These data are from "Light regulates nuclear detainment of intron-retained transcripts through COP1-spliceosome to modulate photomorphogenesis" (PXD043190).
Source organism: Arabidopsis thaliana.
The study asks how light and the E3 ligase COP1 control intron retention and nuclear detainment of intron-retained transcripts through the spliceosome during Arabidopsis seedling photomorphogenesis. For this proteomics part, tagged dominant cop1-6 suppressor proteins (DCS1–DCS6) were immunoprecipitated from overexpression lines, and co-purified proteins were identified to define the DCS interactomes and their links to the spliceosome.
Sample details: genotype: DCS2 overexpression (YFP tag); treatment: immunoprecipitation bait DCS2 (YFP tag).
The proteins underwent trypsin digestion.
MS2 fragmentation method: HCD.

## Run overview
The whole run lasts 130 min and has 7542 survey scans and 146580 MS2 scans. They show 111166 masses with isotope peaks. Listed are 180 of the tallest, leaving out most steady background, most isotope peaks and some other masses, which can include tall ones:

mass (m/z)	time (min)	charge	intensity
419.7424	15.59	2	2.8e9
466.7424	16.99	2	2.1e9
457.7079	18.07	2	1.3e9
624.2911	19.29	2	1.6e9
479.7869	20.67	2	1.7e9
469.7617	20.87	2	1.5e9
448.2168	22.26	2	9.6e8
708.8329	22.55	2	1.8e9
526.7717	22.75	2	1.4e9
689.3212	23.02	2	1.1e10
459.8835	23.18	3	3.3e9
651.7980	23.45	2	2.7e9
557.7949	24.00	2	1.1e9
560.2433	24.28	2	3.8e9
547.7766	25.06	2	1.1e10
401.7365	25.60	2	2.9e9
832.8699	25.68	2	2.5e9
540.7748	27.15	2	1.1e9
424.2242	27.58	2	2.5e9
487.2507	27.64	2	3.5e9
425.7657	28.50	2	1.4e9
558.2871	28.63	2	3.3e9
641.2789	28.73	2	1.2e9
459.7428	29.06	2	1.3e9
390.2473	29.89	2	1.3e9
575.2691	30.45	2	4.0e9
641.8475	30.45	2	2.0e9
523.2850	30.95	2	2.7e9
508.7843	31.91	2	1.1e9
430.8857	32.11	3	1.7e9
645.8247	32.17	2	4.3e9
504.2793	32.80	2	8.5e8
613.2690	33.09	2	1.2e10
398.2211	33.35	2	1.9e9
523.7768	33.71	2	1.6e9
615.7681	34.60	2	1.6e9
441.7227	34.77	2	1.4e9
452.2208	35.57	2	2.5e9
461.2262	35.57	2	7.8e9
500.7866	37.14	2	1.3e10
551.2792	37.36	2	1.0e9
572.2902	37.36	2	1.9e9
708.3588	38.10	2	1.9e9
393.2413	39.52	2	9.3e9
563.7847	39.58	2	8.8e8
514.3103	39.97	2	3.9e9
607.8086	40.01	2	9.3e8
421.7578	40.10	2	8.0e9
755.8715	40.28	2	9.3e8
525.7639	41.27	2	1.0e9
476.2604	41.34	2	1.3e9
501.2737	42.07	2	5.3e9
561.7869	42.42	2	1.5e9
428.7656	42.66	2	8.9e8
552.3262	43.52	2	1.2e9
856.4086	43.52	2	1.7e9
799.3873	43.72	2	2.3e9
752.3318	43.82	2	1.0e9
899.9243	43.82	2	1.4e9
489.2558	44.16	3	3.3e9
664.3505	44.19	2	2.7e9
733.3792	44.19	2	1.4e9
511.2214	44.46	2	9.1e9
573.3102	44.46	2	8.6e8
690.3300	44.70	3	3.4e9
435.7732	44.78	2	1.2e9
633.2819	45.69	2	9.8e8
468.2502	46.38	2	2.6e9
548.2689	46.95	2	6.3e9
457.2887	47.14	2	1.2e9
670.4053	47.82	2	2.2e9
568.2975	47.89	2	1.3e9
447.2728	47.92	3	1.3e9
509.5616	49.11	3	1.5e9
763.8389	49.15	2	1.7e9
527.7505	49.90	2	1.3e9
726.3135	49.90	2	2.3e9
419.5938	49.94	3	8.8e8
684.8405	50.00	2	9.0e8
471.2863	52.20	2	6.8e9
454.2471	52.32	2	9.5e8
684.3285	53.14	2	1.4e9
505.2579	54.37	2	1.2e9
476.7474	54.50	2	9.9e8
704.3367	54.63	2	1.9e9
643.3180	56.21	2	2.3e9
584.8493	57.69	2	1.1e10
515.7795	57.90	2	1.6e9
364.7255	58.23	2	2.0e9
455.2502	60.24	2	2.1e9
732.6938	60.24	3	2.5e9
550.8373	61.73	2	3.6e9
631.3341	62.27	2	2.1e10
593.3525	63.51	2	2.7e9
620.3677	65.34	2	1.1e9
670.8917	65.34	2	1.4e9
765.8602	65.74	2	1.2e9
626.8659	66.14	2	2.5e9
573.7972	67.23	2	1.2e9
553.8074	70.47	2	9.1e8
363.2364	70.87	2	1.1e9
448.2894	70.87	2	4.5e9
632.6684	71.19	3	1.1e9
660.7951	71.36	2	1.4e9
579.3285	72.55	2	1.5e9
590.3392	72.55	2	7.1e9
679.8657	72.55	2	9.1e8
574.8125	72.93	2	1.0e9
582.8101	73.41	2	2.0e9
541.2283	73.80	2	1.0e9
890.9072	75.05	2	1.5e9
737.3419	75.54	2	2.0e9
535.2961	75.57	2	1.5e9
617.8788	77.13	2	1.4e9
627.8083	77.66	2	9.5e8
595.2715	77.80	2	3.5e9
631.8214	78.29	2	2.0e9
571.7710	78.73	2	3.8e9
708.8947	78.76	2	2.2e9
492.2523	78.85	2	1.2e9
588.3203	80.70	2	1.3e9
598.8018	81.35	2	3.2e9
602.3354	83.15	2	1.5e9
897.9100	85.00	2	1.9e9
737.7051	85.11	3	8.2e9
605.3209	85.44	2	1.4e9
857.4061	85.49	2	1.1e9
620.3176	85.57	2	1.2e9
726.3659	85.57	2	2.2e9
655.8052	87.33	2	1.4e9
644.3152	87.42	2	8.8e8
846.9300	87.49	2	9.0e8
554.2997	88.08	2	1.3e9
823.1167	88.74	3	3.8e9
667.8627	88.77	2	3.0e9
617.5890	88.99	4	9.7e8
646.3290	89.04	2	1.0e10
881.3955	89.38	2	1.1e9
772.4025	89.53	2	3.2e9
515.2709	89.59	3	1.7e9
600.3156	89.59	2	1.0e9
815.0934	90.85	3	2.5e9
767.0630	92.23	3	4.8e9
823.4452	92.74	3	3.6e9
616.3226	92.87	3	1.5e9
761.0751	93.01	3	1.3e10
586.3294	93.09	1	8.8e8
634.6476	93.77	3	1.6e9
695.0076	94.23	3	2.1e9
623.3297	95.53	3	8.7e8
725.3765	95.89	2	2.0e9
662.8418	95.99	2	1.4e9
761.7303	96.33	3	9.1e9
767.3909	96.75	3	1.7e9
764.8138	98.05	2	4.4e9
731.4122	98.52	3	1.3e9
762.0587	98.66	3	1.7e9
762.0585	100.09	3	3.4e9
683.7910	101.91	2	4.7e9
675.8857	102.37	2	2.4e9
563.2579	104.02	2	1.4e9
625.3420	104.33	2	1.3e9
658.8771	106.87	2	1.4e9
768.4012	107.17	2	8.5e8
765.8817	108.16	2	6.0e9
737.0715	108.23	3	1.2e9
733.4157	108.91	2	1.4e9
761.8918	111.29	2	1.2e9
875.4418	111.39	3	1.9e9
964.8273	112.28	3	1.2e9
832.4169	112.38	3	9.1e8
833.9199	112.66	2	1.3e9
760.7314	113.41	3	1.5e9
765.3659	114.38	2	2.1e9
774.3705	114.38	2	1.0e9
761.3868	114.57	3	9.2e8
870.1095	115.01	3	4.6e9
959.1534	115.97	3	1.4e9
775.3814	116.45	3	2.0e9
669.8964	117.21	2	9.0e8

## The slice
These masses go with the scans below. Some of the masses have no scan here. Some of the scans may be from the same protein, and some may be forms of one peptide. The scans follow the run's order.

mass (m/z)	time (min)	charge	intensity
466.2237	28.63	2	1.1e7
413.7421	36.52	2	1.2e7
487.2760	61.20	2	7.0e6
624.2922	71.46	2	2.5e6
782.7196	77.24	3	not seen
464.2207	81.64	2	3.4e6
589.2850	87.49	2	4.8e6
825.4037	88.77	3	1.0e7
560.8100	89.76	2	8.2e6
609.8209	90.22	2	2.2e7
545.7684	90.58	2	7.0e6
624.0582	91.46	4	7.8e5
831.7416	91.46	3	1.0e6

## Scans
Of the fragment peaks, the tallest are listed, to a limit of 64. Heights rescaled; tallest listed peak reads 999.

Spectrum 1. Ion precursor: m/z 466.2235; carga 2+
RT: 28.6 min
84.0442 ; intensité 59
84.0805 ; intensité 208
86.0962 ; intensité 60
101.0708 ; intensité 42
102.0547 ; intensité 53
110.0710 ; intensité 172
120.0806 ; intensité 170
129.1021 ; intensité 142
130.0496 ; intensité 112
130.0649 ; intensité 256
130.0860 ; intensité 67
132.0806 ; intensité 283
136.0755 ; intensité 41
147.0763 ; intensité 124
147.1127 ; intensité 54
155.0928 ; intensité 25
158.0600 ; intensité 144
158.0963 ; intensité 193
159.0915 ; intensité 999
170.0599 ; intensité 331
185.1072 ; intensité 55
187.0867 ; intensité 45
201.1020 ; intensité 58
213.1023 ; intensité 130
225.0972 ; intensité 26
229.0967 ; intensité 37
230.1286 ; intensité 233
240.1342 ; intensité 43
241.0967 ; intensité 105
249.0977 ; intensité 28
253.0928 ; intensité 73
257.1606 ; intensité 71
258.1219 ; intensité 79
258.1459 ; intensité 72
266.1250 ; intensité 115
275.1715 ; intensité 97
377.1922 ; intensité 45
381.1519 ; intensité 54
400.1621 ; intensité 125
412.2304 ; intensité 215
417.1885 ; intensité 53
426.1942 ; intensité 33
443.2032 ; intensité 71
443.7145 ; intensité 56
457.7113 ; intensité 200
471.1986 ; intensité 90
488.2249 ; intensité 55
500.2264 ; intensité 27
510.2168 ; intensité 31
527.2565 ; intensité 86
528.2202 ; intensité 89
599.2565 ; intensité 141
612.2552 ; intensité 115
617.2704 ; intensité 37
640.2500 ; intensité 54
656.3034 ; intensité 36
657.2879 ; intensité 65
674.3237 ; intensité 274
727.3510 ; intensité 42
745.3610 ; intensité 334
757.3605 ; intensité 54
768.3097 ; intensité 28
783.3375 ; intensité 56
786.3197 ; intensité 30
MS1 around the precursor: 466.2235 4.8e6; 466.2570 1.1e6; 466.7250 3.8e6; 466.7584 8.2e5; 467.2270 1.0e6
Top hit: WAFDHQK (confident, 99%)
From: Xyloglucan endotransglucosylase/hydrolase protein 4 (XTH4, Q39099)
Ion assignments: 147.11 y_1+, 275.17 y_2+, 412.23 y_3+, 527.26 y_4+, 674.32 y_5+, 745.36 y_6+, 258.12 b_2+, 129.10 y_1-H2O+, 130.09 y_1-NH3+, 257.16 y_2-H2O+, 258.15 y_2-NH3+, 727.35 y_6-H2O+, 768.31 b_6-NH3+, 230.13 a_2+, 377.19 a_3+, 457.71 precursor-NH3++, 225.10 int DH-CO, 253.09 int DH, 266.13 int HQ, 381.15 int DHQ, 400.16 int FDH, 471.20 int AFDH, 528.22 int FDHQ, 84.04 immonium Q-NH3, 84.08 immonium K-NH3, 101.07 immonium Q, 110.07 immonium H, 120.08 immonium F, 159.09 immonium W

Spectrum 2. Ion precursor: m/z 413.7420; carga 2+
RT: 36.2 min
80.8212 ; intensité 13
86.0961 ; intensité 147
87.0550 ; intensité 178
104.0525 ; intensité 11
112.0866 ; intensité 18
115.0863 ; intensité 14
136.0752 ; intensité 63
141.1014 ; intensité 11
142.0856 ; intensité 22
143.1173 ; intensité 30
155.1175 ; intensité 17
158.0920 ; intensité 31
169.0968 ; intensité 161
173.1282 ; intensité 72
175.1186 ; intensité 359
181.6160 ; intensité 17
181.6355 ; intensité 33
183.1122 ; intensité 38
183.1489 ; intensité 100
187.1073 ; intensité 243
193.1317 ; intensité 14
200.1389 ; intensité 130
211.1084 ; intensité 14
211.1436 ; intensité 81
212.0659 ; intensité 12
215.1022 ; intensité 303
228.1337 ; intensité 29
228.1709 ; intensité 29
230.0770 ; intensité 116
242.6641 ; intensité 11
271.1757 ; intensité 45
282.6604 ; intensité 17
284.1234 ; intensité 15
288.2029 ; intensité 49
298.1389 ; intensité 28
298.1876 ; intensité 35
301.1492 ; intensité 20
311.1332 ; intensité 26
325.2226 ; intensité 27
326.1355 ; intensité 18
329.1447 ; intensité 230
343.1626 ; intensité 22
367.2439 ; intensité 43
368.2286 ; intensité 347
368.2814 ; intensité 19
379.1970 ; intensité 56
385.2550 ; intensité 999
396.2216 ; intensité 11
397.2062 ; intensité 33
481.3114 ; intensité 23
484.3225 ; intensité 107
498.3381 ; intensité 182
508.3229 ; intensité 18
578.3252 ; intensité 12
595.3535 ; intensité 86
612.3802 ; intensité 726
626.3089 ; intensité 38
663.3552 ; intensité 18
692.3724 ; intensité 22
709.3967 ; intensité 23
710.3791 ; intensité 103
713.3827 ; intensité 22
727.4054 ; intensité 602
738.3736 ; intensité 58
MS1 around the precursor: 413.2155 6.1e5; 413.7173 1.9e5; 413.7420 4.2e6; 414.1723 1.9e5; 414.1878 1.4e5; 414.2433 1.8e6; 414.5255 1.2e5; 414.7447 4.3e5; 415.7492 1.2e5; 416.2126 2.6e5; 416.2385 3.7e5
Top hit: VDNIPIR (probable, 90%); VDNLPIR (unlikely, 10%)
Mass alone cannot separate the I and L versions.
From: Xyloglucan endotransglucosylase/hydrolase protein 4 (XTH4, Q39099) (or a close relative)
Ion assignments, assuming the first: 175.12 y_1+, 288.20 y_2+, 385.26 y_3+, 498.34 y_4+, 612.38 y_5+, 727.41 y_6+, 215.10 b_2+, 329.14 b_3+, 158.09 y_1-NH3+, 271.18 y_2-NH3+, 367.24 y_3-H2O+, 368.23 y_3-NH3+, 481.31 y_4-NH3+, 595.35 y_5-NH3+, 709.40 y_6-H2O+, 710.38 y_6-NH3+, 311.13 b_3-H2O+, 187.11 a_2+, 301.15 a_3+, 183.15 int IP-CO, 200.14 int NI-CO, 211.14 int IP, 228.13 int NI, 230.08 int DN, 343.16 int DNI, 86.10 immonium L/I, 87.06 immonium N, 112.09 immonium R-NH3

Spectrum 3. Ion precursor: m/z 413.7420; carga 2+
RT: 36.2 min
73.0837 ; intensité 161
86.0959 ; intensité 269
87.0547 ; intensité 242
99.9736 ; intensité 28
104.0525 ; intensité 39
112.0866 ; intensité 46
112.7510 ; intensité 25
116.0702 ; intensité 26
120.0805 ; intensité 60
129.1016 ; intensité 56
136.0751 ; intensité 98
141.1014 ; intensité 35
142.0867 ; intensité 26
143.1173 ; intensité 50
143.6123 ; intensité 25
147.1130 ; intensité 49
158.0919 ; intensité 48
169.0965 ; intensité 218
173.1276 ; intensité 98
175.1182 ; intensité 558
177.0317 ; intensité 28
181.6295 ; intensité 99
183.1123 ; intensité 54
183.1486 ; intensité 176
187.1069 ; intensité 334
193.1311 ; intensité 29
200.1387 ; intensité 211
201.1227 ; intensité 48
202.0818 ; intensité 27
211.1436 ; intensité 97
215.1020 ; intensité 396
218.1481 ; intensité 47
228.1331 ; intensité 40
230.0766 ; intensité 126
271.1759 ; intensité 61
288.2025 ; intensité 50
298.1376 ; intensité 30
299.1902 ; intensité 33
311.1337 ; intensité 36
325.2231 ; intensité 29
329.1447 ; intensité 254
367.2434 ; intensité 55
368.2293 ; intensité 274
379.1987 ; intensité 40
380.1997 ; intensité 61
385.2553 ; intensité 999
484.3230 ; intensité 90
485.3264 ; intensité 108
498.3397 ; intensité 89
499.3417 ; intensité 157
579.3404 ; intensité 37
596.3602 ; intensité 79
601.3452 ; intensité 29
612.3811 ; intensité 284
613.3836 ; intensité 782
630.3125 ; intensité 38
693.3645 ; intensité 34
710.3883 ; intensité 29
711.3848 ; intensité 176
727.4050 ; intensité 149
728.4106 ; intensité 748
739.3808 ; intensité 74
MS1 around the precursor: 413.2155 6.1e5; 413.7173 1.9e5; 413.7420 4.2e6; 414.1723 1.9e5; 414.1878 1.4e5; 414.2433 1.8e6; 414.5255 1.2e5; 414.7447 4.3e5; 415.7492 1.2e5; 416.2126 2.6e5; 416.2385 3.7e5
The same precursor as scan 2 and at about the same time. Shared peaks include scan 2's b_2+, b_3+, y_1+, y_2+, y_3+, y_4+, y_5+ and y_6+.
Top hit: VDNIPIR (probable, 90%); VDNLPIR (unlikely, 10%)
Mass alone cannot separate the I and L versions.
From: Xyloglucan endotransglucosylase/hydrolase protein 4 (XTH4, Q39099) (or a close relative)
Ion assignments, assuming the first: 175.12 y_1+, 288.20 y_2+, 385.26 y_3+, 498.34 y_4+, 612.38 y_5+, 727.41 y_6+, 215.10 b_2+, 329.14 b_3+, 158.09 y_1-NH3+, 271.18 y_2-NH3+, 367.24 y_3-H2O+, 368.23 y_3-NH3+, 710.39 y_6-NH3+, 311.13 b_3-H2O+, 187.11 a_2+, 183.15 int IP-CO, 200.14 int NI-CO, 202.08 int DN-CO, 211.14 int IP, 228.13 int NI, 230.08 int DN, 86.10 immonium L/I, 87.05 immonium N, 112.09 immonium R-NH3

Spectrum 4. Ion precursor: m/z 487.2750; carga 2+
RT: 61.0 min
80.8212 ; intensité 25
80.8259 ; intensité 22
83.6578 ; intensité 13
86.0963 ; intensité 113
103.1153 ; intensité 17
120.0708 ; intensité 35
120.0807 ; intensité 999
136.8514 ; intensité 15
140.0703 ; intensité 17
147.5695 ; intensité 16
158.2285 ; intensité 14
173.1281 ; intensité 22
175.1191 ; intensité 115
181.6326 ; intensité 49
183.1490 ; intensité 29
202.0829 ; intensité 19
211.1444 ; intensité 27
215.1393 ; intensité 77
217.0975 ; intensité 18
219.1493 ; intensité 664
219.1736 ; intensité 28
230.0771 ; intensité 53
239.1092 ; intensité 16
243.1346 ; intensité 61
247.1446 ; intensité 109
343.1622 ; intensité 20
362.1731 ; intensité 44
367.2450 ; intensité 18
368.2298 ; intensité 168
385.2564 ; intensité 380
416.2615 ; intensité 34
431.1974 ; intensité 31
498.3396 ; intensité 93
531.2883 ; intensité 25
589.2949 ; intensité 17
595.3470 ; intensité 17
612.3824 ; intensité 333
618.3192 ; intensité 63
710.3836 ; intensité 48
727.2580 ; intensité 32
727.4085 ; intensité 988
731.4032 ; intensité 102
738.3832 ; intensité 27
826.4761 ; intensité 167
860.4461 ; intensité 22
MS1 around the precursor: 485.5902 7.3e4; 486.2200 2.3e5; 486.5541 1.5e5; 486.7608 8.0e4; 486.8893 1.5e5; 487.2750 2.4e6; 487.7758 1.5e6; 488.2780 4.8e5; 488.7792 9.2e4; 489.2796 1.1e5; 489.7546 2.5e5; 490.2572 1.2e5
Compared with scan 2, the neutral mass is about 147.07 Da heavier. The peaks in common include that scan's y_1+, y_3+, y_4+, y_5+ and y_6+. Shifted by that mass: that scan's b_2+ to 362.17 (b_3+ here).
Top hit: FVDNIPIR (confident, 99%)
From: Xyloglucan endotransglucosylase/hydrolase protein 4 (XTH4, Q39099)
Ion assignments: 175.12 y_1+, 385.26 y_3+, 498.34 y_4+, 612.38 y_5+, 727.41 y_6+, 826.48 y_7+, 247.14 b_2+, 362.17 b_3+, 589.29 b_5+, 367.25 y_3-H2O+, 368.23 y_3-NH3+, 710.38 y_6-NH3+, 219.15 a_2+, 183.15 int IP-CO, 202.08 int DN-CO, 211.14 int IP, 230.08 int DN, 343.16 int DNI, 86.10 immonium L/I, 120.08 immonium F

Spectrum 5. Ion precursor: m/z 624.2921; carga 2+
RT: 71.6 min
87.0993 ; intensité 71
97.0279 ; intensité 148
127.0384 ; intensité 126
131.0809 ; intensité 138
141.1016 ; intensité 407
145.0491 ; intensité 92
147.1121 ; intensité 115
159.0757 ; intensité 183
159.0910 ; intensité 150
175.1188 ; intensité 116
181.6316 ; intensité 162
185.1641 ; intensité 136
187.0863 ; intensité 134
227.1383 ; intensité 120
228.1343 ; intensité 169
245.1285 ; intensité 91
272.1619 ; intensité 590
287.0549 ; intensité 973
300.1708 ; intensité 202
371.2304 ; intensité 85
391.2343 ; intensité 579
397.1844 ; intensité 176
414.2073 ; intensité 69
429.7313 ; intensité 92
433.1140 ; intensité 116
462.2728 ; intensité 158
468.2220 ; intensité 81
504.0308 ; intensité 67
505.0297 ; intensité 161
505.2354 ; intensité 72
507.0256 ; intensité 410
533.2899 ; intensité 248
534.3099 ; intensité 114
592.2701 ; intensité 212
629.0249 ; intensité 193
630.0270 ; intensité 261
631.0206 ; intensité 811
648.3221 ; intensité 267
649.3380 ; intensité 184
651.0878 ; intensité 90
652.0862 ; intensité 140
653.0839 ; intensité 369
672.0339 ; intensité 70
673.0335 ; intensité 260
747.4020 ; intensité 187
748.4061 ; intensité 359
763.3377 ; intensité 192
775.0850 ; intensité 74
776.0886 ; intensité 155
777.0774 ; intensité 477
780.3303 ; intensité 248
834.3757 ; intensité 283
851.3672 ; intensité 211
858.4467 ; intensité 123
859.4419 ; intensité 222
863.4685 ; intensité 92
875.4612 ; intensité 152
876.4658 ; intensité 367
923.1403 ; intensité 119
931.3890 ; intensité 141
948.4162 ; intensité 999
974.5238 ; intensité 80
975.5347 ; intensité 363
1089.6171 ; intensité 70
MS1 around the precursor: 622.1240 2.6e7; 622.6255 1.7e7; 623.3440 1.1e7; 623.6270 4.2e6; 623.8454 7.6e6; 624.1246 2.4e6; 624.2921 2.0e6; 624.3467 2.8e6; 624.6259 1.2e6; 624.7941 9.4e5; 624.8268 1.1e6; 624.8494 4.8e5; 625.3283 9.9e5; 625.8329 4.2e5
Top hit: LWNADDWATR (probable, 95%)
From: Xyloglucan endotransglucosylase/hydrolase protein 4 (XTH4, Q39099) (or a close relative)
Ion assignments: 175.12 y_1+, 763.34 y_6+, 834.38 y_7+, 948.42 y_8+, 300.17 b_2+, 931.39 y_8-NH3+, 397.18 b_3-NH3+, 468.22 b_4-NH3+, 159.09 immonium W

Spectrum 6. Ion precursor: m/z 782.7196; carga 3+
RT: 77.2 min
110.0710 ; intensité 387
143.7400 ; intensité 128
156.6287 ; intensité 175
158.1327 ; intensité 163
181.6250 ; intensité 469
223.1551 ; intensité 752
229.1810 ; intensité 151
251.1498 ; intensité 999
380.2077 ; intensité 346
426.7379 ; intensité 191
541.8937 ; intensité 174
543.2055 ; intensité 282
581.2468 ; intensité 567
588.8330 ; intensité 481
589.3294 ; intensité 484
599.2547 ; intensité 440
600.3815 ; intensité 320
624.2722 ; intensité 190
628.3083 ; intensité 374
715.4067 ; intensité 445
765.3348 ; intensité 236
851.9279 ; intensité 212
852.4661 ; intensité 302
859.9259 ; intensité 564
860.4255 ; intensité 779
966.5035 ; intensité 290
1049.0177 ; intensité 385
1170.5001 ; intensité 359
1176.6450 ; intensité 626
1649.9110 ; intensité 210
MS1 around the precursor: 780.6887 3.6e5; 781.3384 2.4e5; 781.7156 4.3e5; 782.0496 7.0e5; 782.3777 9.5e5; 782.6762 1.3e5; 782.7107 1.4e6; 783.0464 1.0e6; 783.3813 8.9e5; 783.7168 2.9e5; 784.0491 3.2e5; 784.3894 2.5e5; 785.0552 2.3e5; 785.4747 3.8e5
Top hit: HLFTEPNSEDPLNHDAAAVLR (probable, 90%)
From: NEDD8-conjugating enzyme Ubc12 (RCE1, Q9SDY5)
Ion assignments: 600.38 y_6+, 715.41 y_7+, 852.47 y_8+, 426.74 y_8++, 966.50 y_9+, 1176.65 y_11+, 588.83 y_11++, 859.93 y_16++, 251.15 b_2+, 628.31 b_5+, 1170.50 b_10+, 380.21 b_3-H2O+, 223.16 a_2+, 543.21 int PNSED, 110.07 immonium H, 589.33 y_11++ isotope, 860.43 y_16++ isotope

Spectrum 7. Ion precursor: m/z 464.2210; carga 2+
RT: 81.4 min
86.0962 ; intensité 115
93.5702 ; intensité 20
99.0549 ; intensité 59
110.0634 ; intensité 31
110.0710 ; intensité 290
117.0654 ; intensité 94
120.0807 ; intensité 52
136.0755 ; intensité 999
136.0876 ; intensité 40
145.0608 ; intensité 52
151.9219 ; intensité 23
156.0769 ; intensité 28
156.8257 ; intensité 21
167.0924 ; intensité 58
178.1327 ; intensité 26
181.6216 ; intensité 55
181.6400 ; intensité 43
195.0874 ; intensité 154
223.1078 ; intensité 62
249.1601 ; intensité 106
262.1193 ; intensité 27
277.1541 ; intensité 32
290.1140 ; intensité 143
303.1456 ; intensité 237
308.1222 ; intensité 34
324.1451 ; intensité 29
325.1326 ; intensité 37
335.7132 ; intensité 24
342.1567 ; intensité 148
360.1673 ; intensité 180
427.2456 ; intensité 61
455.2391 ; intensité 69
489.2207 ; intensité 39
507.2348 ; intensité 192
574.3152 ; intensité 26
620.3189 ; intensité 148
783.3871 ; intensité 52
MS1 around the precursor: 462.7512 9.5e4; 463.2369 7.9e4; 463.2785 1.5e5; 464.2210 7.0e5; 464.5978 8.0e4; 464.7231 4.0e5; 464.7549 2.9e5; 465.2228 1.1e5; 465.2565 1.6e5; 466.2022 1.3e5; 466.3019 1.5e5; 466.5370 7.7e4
Top hit: GSYLFGHF (confident, 99%)
From: Xyloglucan endotransglucosylase/hydrolase protein 4 (XTH4, Q39099) (or a close relative)
Ion assignments: 303.15 y_2+, 360.17 y_3+, 507.23 y_4+, 620.32 y_5+, 783.39 y_6+, 145.06 b_2+, 308.12 b_3+, 342.16 y_3-H2O+, 489.22 y_4-H2O+, 290.11 b_3-H2O+, 117.07 a_2+, 167.09 int GH-CO, 195.09 int GH, 249.16 int YL-CO, 277.15 int YL, 455.24 int LFGH, 86.10 immonium L/I, 110.07 immonium H, 120.08 immonium F, 136.08 immonium Y

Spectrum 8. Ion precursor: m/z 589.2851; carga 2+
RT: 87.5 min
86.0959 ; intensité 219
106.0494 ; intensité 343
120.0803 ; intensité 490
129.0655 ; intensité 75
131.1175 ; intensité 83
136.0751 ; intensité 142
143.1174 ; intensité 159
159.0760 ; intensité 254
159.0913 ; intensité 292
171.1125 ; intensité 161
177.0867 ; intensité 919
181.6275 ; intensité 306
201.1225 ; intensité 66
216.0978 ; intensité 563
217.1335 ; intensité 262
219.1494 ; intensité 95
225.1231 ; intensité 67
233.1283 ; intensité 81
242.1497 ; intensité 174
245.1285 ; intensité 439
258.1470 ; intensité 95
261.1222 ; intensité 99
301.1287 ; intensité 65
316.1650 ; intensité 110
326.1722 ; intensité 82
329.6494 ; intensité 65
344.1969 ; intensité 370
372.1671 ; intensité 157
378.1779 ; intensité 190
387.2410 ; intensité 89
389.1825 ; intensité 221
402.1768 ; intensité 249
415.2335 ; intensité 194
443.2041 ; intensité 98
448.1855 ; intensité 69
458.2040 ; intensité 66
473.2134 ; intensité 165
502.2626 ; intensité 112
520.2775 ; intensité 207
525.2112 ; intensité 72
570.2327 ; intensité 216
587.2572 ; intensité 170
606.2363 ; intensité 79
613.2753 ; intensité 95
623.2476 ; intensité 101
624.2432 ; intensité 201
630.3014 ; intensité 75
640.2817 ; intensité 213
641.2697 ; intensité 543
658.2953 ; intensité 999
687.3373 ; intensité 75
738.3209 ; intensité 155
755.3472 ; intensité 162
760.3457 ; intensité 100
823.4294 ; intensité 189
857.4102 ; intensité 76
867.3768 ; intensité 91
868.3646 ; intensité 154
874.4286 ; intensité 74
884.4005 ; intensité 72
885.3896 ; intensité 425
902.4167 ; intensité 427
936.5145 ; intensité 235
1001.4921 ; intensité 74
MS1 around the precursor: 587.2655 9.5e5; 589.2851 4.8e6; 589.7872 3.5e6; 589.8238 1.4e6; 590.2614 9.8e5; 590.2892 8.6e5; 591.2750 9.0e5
Top hit: TNWANAPFVAS (confident, 99%)
From: Xyloglucan endotransglucosylase/hydrolase protein 4 (XTH4, Q39099)
Ion assignments: 106.05 y_1+, 177.09 y_2+, 520.28 y_5+, 216.10 b_2+, 402.18 b_3+, 473.21 b_4+, 587.26 b_5+, 658.30 b_6+, 755.35 b_7+, 902.42 b_8+, 1001.49 b_9+, 159.08 y_2-H2O+, 258.15 y_3-H2O+, 502.26 y_5-H2O+, 570.23 b_5-NH3+, 640.28 b_6-H2O+, 641.27 b_6-NH3+, 738.32 b_7-NH3+, 884.40 b_8-H2O+, 885.39 b_8-NH3+, 630.30 a_6+, 143.12 int VA-CO, 171.11 int VA, 217.13 int PF-CO, 245.13 int PF, 301.13 int NW, 316.17 int APF, 344.20 int PFV, 372.17 int NWA, 415.23 int APFV, 443.20 int WANA, 120.08 immonium F, 159.09 immonium W

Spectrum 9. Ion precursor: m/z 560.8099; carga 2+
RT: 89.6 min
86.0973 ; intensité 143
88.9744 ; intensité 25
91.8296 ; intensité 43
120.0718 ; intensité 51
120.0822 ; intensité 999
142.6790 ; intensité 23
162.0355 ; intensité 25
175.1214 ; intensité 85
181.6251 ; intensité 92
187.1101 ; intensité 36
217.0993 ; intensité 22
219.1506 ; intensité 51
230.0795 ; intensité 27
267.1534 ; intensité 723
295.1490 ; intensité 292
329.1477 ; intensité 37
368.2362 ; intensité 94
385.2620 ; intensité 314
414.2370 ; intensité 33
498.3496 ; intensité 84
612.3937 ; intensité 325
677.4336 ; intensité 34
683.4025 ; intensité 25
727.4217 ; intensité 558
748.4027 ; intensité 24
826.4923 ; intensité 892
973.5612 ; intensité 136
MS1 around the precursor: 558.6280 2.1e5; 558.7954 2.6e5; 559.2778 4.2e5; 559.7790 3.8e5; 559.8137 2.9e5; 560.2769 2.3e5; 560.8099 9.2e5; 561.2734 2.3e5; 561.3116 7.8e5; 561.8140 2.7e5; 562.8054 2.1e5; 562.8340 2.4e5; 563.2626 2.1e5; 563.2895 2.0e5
Compared with scan 4, this peptide measures about 147.07 Da heavier. The peaks in common include scan 4's y_1+, y_3+, y_4+, y_5+, y_6+ and y_7+.
Top hit: FFVDNIPIR (confident, 99%)
From: Xyloglucan endotransglucosylase/hydrolase protein 4 (XTH4, Q39099)
Ion assignments: 175.12 y_1+, 385.26 y_3+, 498.35 y_4+, 612.39 y_5+, 727.42 y_6+, 826.49 y_7+, 973.56 y_8+, 295.15 b_2+, 368.24 y_3-NH3+, 267.15 a_2+, 230.08 int DN, 86.10 immonium L/I, 120.08 immonium F

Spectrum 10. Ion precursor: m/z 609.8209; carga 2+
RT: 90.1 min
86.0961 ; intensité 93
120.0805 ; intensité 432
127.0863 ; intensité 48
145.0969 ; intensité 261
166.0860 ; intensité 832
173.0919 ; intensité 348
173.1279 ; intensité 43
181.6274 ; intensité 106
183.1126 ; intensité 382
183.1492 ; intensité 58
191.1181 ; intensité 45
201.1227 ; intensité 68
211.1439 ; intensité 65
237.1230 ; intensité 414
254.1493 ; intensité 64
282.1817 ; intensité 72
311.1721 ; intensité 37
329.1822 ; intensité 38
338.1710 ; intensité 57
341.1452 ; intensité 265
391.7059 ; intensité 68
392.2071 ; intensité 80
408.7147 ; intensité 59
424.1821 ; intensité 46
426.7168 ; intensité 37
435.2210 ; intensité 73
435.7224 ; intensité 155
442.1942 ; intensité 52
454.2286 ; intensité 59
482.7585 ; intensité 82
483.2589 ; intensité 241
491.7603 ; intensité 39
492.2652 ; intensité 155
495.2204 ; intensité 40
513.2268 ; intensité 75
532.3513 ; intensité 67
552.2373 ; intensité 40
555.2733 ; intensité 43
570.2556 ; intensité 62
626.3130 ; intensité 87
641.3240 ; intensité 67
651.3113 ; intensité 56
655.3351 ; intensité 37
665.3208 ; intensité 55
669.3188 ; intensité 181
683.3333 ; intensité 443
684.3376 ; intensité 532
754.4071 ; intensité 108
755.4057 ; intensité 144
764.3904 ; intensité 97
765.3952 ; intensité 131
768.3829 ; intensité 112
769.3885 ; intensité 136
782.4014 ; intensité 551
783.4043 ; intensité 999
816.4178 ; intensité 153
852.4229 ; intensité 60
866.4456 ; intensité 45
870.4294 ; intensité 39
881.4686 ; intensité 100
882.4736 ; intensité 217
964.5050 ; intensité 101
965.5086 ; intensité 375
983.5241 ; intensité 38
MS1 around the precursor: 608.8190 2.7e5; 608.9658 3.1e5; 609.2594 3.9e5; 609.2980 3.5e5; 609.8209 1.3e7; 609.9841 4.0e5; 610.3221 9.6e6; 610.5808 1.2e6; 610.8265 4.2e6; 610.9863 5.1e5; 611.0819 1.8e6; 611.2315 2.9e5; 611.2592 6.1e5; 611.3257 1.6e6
Top hit: LPAGDTAGVVTAF (confident, 99%)
From: Xyloglucan endotransglucosylase/hydrolase protein 4 (XTH4, Q39099)
Ion assignments: 166.09 y_1+, 237.12 y_2+, 338.17 y_3+, 211.14 b_2+, 282.18 b_3+, 454.23 b_5+, 555.27 b_6+, 626.31 b_7+, 683.33 b_8+, 782.40 b_9+, 881.47 b_10+, 665.32 b_8-H2O+, 764.39 b_9-H2O+, 964.51 b_11-H2O+, 183.15 a_2+, 655.34 a_8+, 754.41 a_9+, 329.18 int TAGV, 341.15 int PAGD, 442.19 int PAGDT, 513.23 int PAGDTA, 86.10 immonium L/I, 120.08 immonium F

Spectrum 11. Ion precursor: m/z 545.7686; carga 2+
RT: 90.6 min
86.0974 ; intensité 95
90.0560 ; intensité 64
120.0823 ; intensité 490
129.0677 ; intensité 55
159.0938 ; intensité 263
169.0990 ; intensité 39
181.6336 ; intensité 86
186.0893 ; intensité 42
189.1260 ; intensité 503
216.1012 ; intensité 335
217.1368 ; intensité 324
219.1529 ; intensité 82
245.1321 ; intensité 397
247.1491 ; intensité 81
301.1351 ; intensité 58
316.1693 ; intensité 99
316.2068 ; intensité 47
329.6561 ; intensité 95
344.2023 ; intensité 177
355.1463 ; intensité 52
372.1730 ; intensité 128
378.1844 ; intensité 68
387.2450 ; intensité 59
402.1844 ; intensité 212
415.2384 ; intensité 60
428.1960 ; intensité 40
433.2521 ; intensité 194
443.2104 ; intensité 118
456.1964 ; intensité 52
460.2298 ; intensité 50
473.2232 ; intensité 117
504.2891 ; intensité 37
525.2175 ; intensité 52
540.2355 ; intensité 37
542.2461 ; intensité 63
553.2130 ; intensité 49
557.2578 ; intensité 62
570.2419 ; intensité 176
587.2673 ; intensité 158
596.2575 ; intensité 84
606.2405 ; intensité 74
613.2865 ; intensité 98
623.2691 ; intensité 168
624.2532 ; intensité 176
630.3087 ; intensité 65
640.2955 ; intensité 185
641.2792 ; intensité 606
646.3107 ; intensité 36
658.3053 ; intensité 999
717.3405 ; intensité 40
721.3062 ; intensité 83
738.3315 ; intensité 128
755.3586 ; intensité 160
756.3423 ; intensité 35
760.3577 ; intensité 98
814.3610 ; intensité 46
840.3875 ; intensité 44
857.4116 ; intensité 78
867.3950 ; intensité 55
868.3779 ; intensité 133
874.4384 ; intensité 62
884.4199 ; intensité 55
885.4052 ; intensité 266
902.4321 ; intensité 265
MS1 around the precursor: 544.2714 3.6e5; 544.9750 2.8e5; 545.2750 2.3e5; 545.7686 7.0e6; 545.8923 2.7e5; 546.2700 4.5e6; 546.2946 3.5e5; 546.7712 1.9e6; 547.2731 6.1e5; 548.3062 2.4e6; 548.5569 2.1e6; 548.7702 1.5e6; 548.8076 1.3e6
Relative to scan 8, this peptide measures about 87.03 Da lighter. The peaks in common include that scan's b_2+, b_3+, b_4+, b_5+, b_6+, b_7+ and b_8+. Shifted by that mass: that scan's y_2+ to 90.06 (y_1+ here), y_5+ to 433.25 (y_4+ here).
Top hit: TNWANAPFVA (confident, 99%)
From: Xyloglucan endotransglucosylase/hydrolase protein 4 (XTH4, Q39099)
Ion assignments: 90.06 y_1+, 189.13 y_2+, 433.25 y_4+, 504.29 y_5+, 216.10 b_2+, 402.18 b_3+, 473.22 b_4+, 587.27 b_5+, 658.31 b_6+, 755.36 b_7+, 902.43 b_8+, 415.24 y_4-H2O+, 456.20 b_4-NH3+, 570.24 b_5-NH3+, 640.30 b_6-H2O+, 641.28 b_6-NH3+, 738.33 b_7-NH3+, 884.42 b_8-H2O+, 885.41 b_8-NH3+, 630.31 a_6+, 874.44 a_8+, 169.10 int AP, 186.09 int AN, 217.14 int PF-CO, 219.15 int FV-CO, 245.13 int PF, 247.15 int FV, 301.14 int NW, 316.17 int APF, 344.20 int PFV, 372.17 int NWA, 443.21 int WANA, 120.08 immonium F, 159.09 immonium W

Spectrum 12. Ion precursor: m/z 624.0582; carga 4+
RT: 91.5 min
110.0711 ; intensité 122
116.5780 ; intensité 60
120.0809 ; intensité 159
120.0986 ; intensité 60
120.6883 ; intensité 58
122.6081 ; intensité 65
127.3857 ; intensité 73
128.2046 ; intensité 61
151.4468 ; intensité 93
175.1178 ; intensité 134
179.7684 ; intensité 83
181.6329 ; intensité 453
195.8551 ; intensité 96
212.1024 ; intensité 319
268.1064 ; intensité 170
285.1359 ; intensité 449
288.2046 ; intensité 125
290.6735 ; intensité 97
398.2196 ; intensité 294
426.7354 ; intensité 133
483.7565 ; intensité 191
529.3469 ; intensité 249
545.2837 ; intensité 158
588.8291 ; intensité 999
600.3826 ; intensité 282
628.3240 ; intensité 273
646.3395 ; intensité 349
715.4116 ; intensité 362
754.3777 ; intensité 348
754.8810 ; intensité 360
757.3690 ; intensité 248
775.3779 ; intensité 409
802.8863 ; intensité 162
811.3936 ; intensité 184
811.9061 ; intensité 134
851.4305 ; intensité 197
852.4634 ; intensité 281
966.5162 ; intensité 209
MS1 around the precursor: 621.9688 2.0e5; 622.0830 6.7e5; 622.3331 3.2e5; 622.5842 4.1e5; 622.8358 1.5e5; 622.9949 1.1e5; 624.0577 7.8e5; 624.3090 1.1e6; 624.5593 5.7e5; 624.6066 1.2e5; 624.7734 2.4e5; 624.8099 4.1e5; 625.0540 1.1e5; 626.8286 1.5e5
Compared with scan 6, this peptide measures about 147.07 Da heavier. Shared peaks include that scan's y_6+, y_7+, y_8+, y_8++, y_9+ and y_11++. Moved by the same mass: that scan's b_2+ to 398.22 (b_3+ here), b_5+ to 775.38 (b_6+ here).
Top hit: FHLFTEPNSEDPLNHDAAAVLR (confident, 99%)
From: NEDD8-conjugating enzyme Ubc12 (RCE1, Q9SDY5)
Ion assignments: 175.12 y_1+, 288.20 y_2+, 529.35 y_5+, 600.38 y_6+, 715.41 y_7+, 852.46 y_8+, 426.74 y_8++, 966.52 y_9+, 483.76 y_9++, 588.83 y_11++, 754.38 y_14++, 811.39 y_15++, 285.14 b_2+, 398.22 b_3+, 545.28 b_4+, 646.34 b_5+, 775.38 b_6+, 802.89 y_15-NH3++, 628.32 b_5-H2O+, 757.37 b_6-H2O+, 212.10 int PN, 110.07 immonium H, 120.08 immonium F, 754.88 y_14++ isotope

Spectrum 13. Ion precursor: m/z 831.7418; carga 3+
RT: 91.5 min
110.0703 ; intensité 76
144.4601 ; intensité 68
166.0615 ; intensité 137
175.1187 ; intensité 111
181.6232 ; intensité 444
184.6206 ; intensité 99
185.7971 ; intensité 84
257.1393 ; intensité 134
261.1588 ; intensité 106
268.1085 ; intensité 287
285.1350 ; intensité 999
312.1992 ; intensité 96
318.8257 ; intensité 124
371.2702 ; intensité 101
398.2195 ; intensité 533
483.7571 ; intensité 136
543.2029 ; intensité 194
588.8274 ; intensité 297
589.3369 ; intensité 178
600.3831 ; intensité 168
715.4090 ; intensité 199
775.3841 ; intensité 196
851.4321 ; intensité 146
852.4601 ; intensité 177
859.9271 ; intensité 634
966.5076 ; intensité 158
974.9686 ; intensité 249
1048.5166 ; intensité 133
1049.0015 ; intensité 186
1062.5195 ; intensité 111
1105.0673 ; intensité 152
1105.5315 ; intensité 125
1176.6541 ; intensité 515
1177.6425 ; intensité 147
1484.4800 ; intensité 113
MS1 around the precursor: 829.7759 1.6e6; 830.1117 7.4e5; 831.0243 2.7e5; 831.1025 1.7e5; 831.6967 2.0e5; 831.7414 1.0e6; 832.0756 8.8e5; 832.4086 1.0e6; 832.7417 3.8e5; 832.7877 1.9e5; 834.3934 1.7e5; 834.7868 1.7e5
Same neutral mass as scan 12, at another charge and at about the same time. Shared peaks include scan 12's b_6+, y_1+, y_6+, y_7+, y_8+, y_9+, y_9++ and y_11++.
Top hit: FHLFTEPNSEDPLNHDAAAVLR (probable, 90%)
From: NEDD8-conjugating enzyme Ubc12 (RCE1, Q9SDY5)
Ion assignments: 175.12 y_1+, 600.38 y_6+, 715.41 y_7+, 852.46 y_8+, 966.51 y_9+, 483.76 y_9++, 1176.65 y_11+, 588.83 y_11++, 859.93 y_16++, 974.97 y_18++, 1048.52 y_19++, 1105.07 y_20++, 285.14 b_2+, 398.22 b_3+, 775.38 b_6+, 257.14 a_2+, 261.16 int LF, 543.20 int PNSED, 110.07 immonium H

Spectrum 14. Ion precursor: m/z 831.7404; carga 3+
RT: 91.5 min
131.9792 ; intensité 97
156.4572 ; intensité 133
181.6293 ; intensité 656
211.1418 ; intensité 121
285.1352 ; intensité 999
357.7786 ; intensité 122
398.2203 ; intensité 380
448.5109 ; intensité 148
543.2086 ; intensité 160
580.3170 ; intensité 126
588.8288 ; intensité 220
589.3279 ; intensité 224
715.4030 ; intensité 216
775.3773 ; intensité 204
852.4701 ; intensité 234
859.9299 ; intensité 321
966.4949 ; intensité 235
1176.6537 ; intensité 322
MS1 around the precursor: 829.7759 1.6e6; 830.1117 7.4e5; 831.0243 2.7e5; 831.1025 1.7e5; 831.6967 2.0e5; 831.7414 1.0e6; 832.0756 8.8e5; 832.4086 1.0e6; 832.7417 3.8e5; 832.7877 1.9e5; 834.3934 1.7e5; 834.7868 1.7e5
The same precursor as scan 13 and at about the same time. Shared peaks include scan 13's b_2+, b_3+, b_6+, y_7+, y_8+, y_11+, y_11++ and y_16++.
Top hit: FHLFTEPNSEDPLNHDAAAVLR (probable, 90%)
From: NEDD8-conjugating enzyme Ubc12 (RCE1, Q9SDY5)
Ion assignments: 715.40 y_7+, 852.47 y_8+, 1176.65 y_11+, 588.83 y_11++, 859.93 y_16++, 285.14 b_2+, 398.22 b_3+, 775.38 b_6+, 580.32 y_11-NH3++, 543.21 int PNSED, 589.33 y_11++ isotope

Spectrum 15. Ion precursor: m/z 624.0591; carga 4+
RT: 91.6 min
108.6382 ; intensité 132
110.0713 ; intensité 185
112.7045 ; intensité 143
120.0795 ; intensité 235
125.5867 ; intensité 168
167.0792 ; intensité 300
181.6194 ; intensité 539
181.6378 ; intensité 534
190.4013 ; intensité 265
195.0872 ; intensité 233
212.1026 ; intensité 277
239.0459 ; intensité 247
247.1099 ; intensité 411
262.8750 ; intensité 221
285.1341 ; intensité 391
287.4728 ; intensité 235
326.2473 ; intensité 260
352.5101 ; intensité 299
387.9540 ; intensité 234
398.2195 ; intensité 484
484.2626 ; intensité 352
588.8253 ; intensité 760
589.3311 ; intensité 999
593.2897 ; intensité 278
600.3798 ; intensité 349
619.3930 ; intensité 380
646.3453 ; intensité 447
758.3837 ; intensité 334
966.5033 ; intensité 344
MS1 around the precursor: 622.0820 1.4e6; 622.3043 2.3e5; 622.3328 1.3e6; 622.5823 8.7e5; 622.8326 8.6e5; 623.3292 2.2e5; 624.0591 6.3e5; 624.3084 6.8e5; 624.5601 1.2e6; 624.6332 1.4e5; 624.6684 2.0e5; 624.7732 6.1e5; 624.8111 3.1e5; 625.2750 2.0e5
Same precursor as scan 12 and at about the same time. The peaks in common include scan 12's b_2+, b_3+, b_5+, y_6+, y_9+ and y_11++.
Top hit: FHLFTEPNSEDPLNHDAAAVLR (probable, 90%)
From: NEDD8-conjugating enzyme Ubc12 (RCE1, Q9SDY5)
Ion assignments: 600.38 y_6+, 966.50 y_9+, 588.83 y_11++, 285.13 b_2+, 398.22 b_3+, 646.35 b_5+, 110.07 immonium H, 120.08 immonium F, 589.33 y_11++ isotope

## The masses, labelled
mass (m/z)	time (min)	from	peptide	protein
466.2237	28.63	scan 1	WAFDHQK	XTH4
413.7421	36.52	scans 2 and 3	VDNIPIR	XTH4 (or a close relative)
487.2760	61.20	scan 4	FVDNIPIR	XTH4
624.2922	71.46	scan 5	LWNADDWATR	XTH4 (or a close relative)
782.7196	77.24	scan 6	HLFTEPNSEDPLNHDAAAVLR	RCE1
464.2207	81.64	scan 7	GSYLFGHF	XTH4 (or a close relative)
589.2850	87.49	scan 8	TNWANAPFVAS	XTH4
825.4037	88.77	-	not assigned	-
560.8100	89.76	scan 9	FFVDNIPIR	XTH4
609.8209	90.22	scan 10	LPAGDTAGVVTAF	XTH4
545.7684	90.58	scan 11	TNWANAPFVA	XTH4
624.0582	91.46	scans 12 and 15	FHLFTEPNSEDPLNHDAAAVLR	RCE1
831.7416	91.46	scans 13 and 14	FHLFTEPNSEDPLNHDAAAVLR	RCE1

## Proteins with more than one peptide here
- Scans 1, 2, 3, 4, 5, 7, 8, 9, 10 and 11: 9 peptides of Xyloglucan endotransglucosylase/hydrolase protein 4 (XTH4, Q39099). These scans cover residues 43-49, 73-80, 86-98, 165-173, 197-206 and 212-222 of its 296 residues. 3 of the peptides could also come from a close relative.
- Scans 6, 12, 13, 14 and 15: 2 peptides of NEDD8-conjugating enzyme Ubc12 (RCE1, Q9SDY5). These scans cover residues 135-156 of its 184 residues.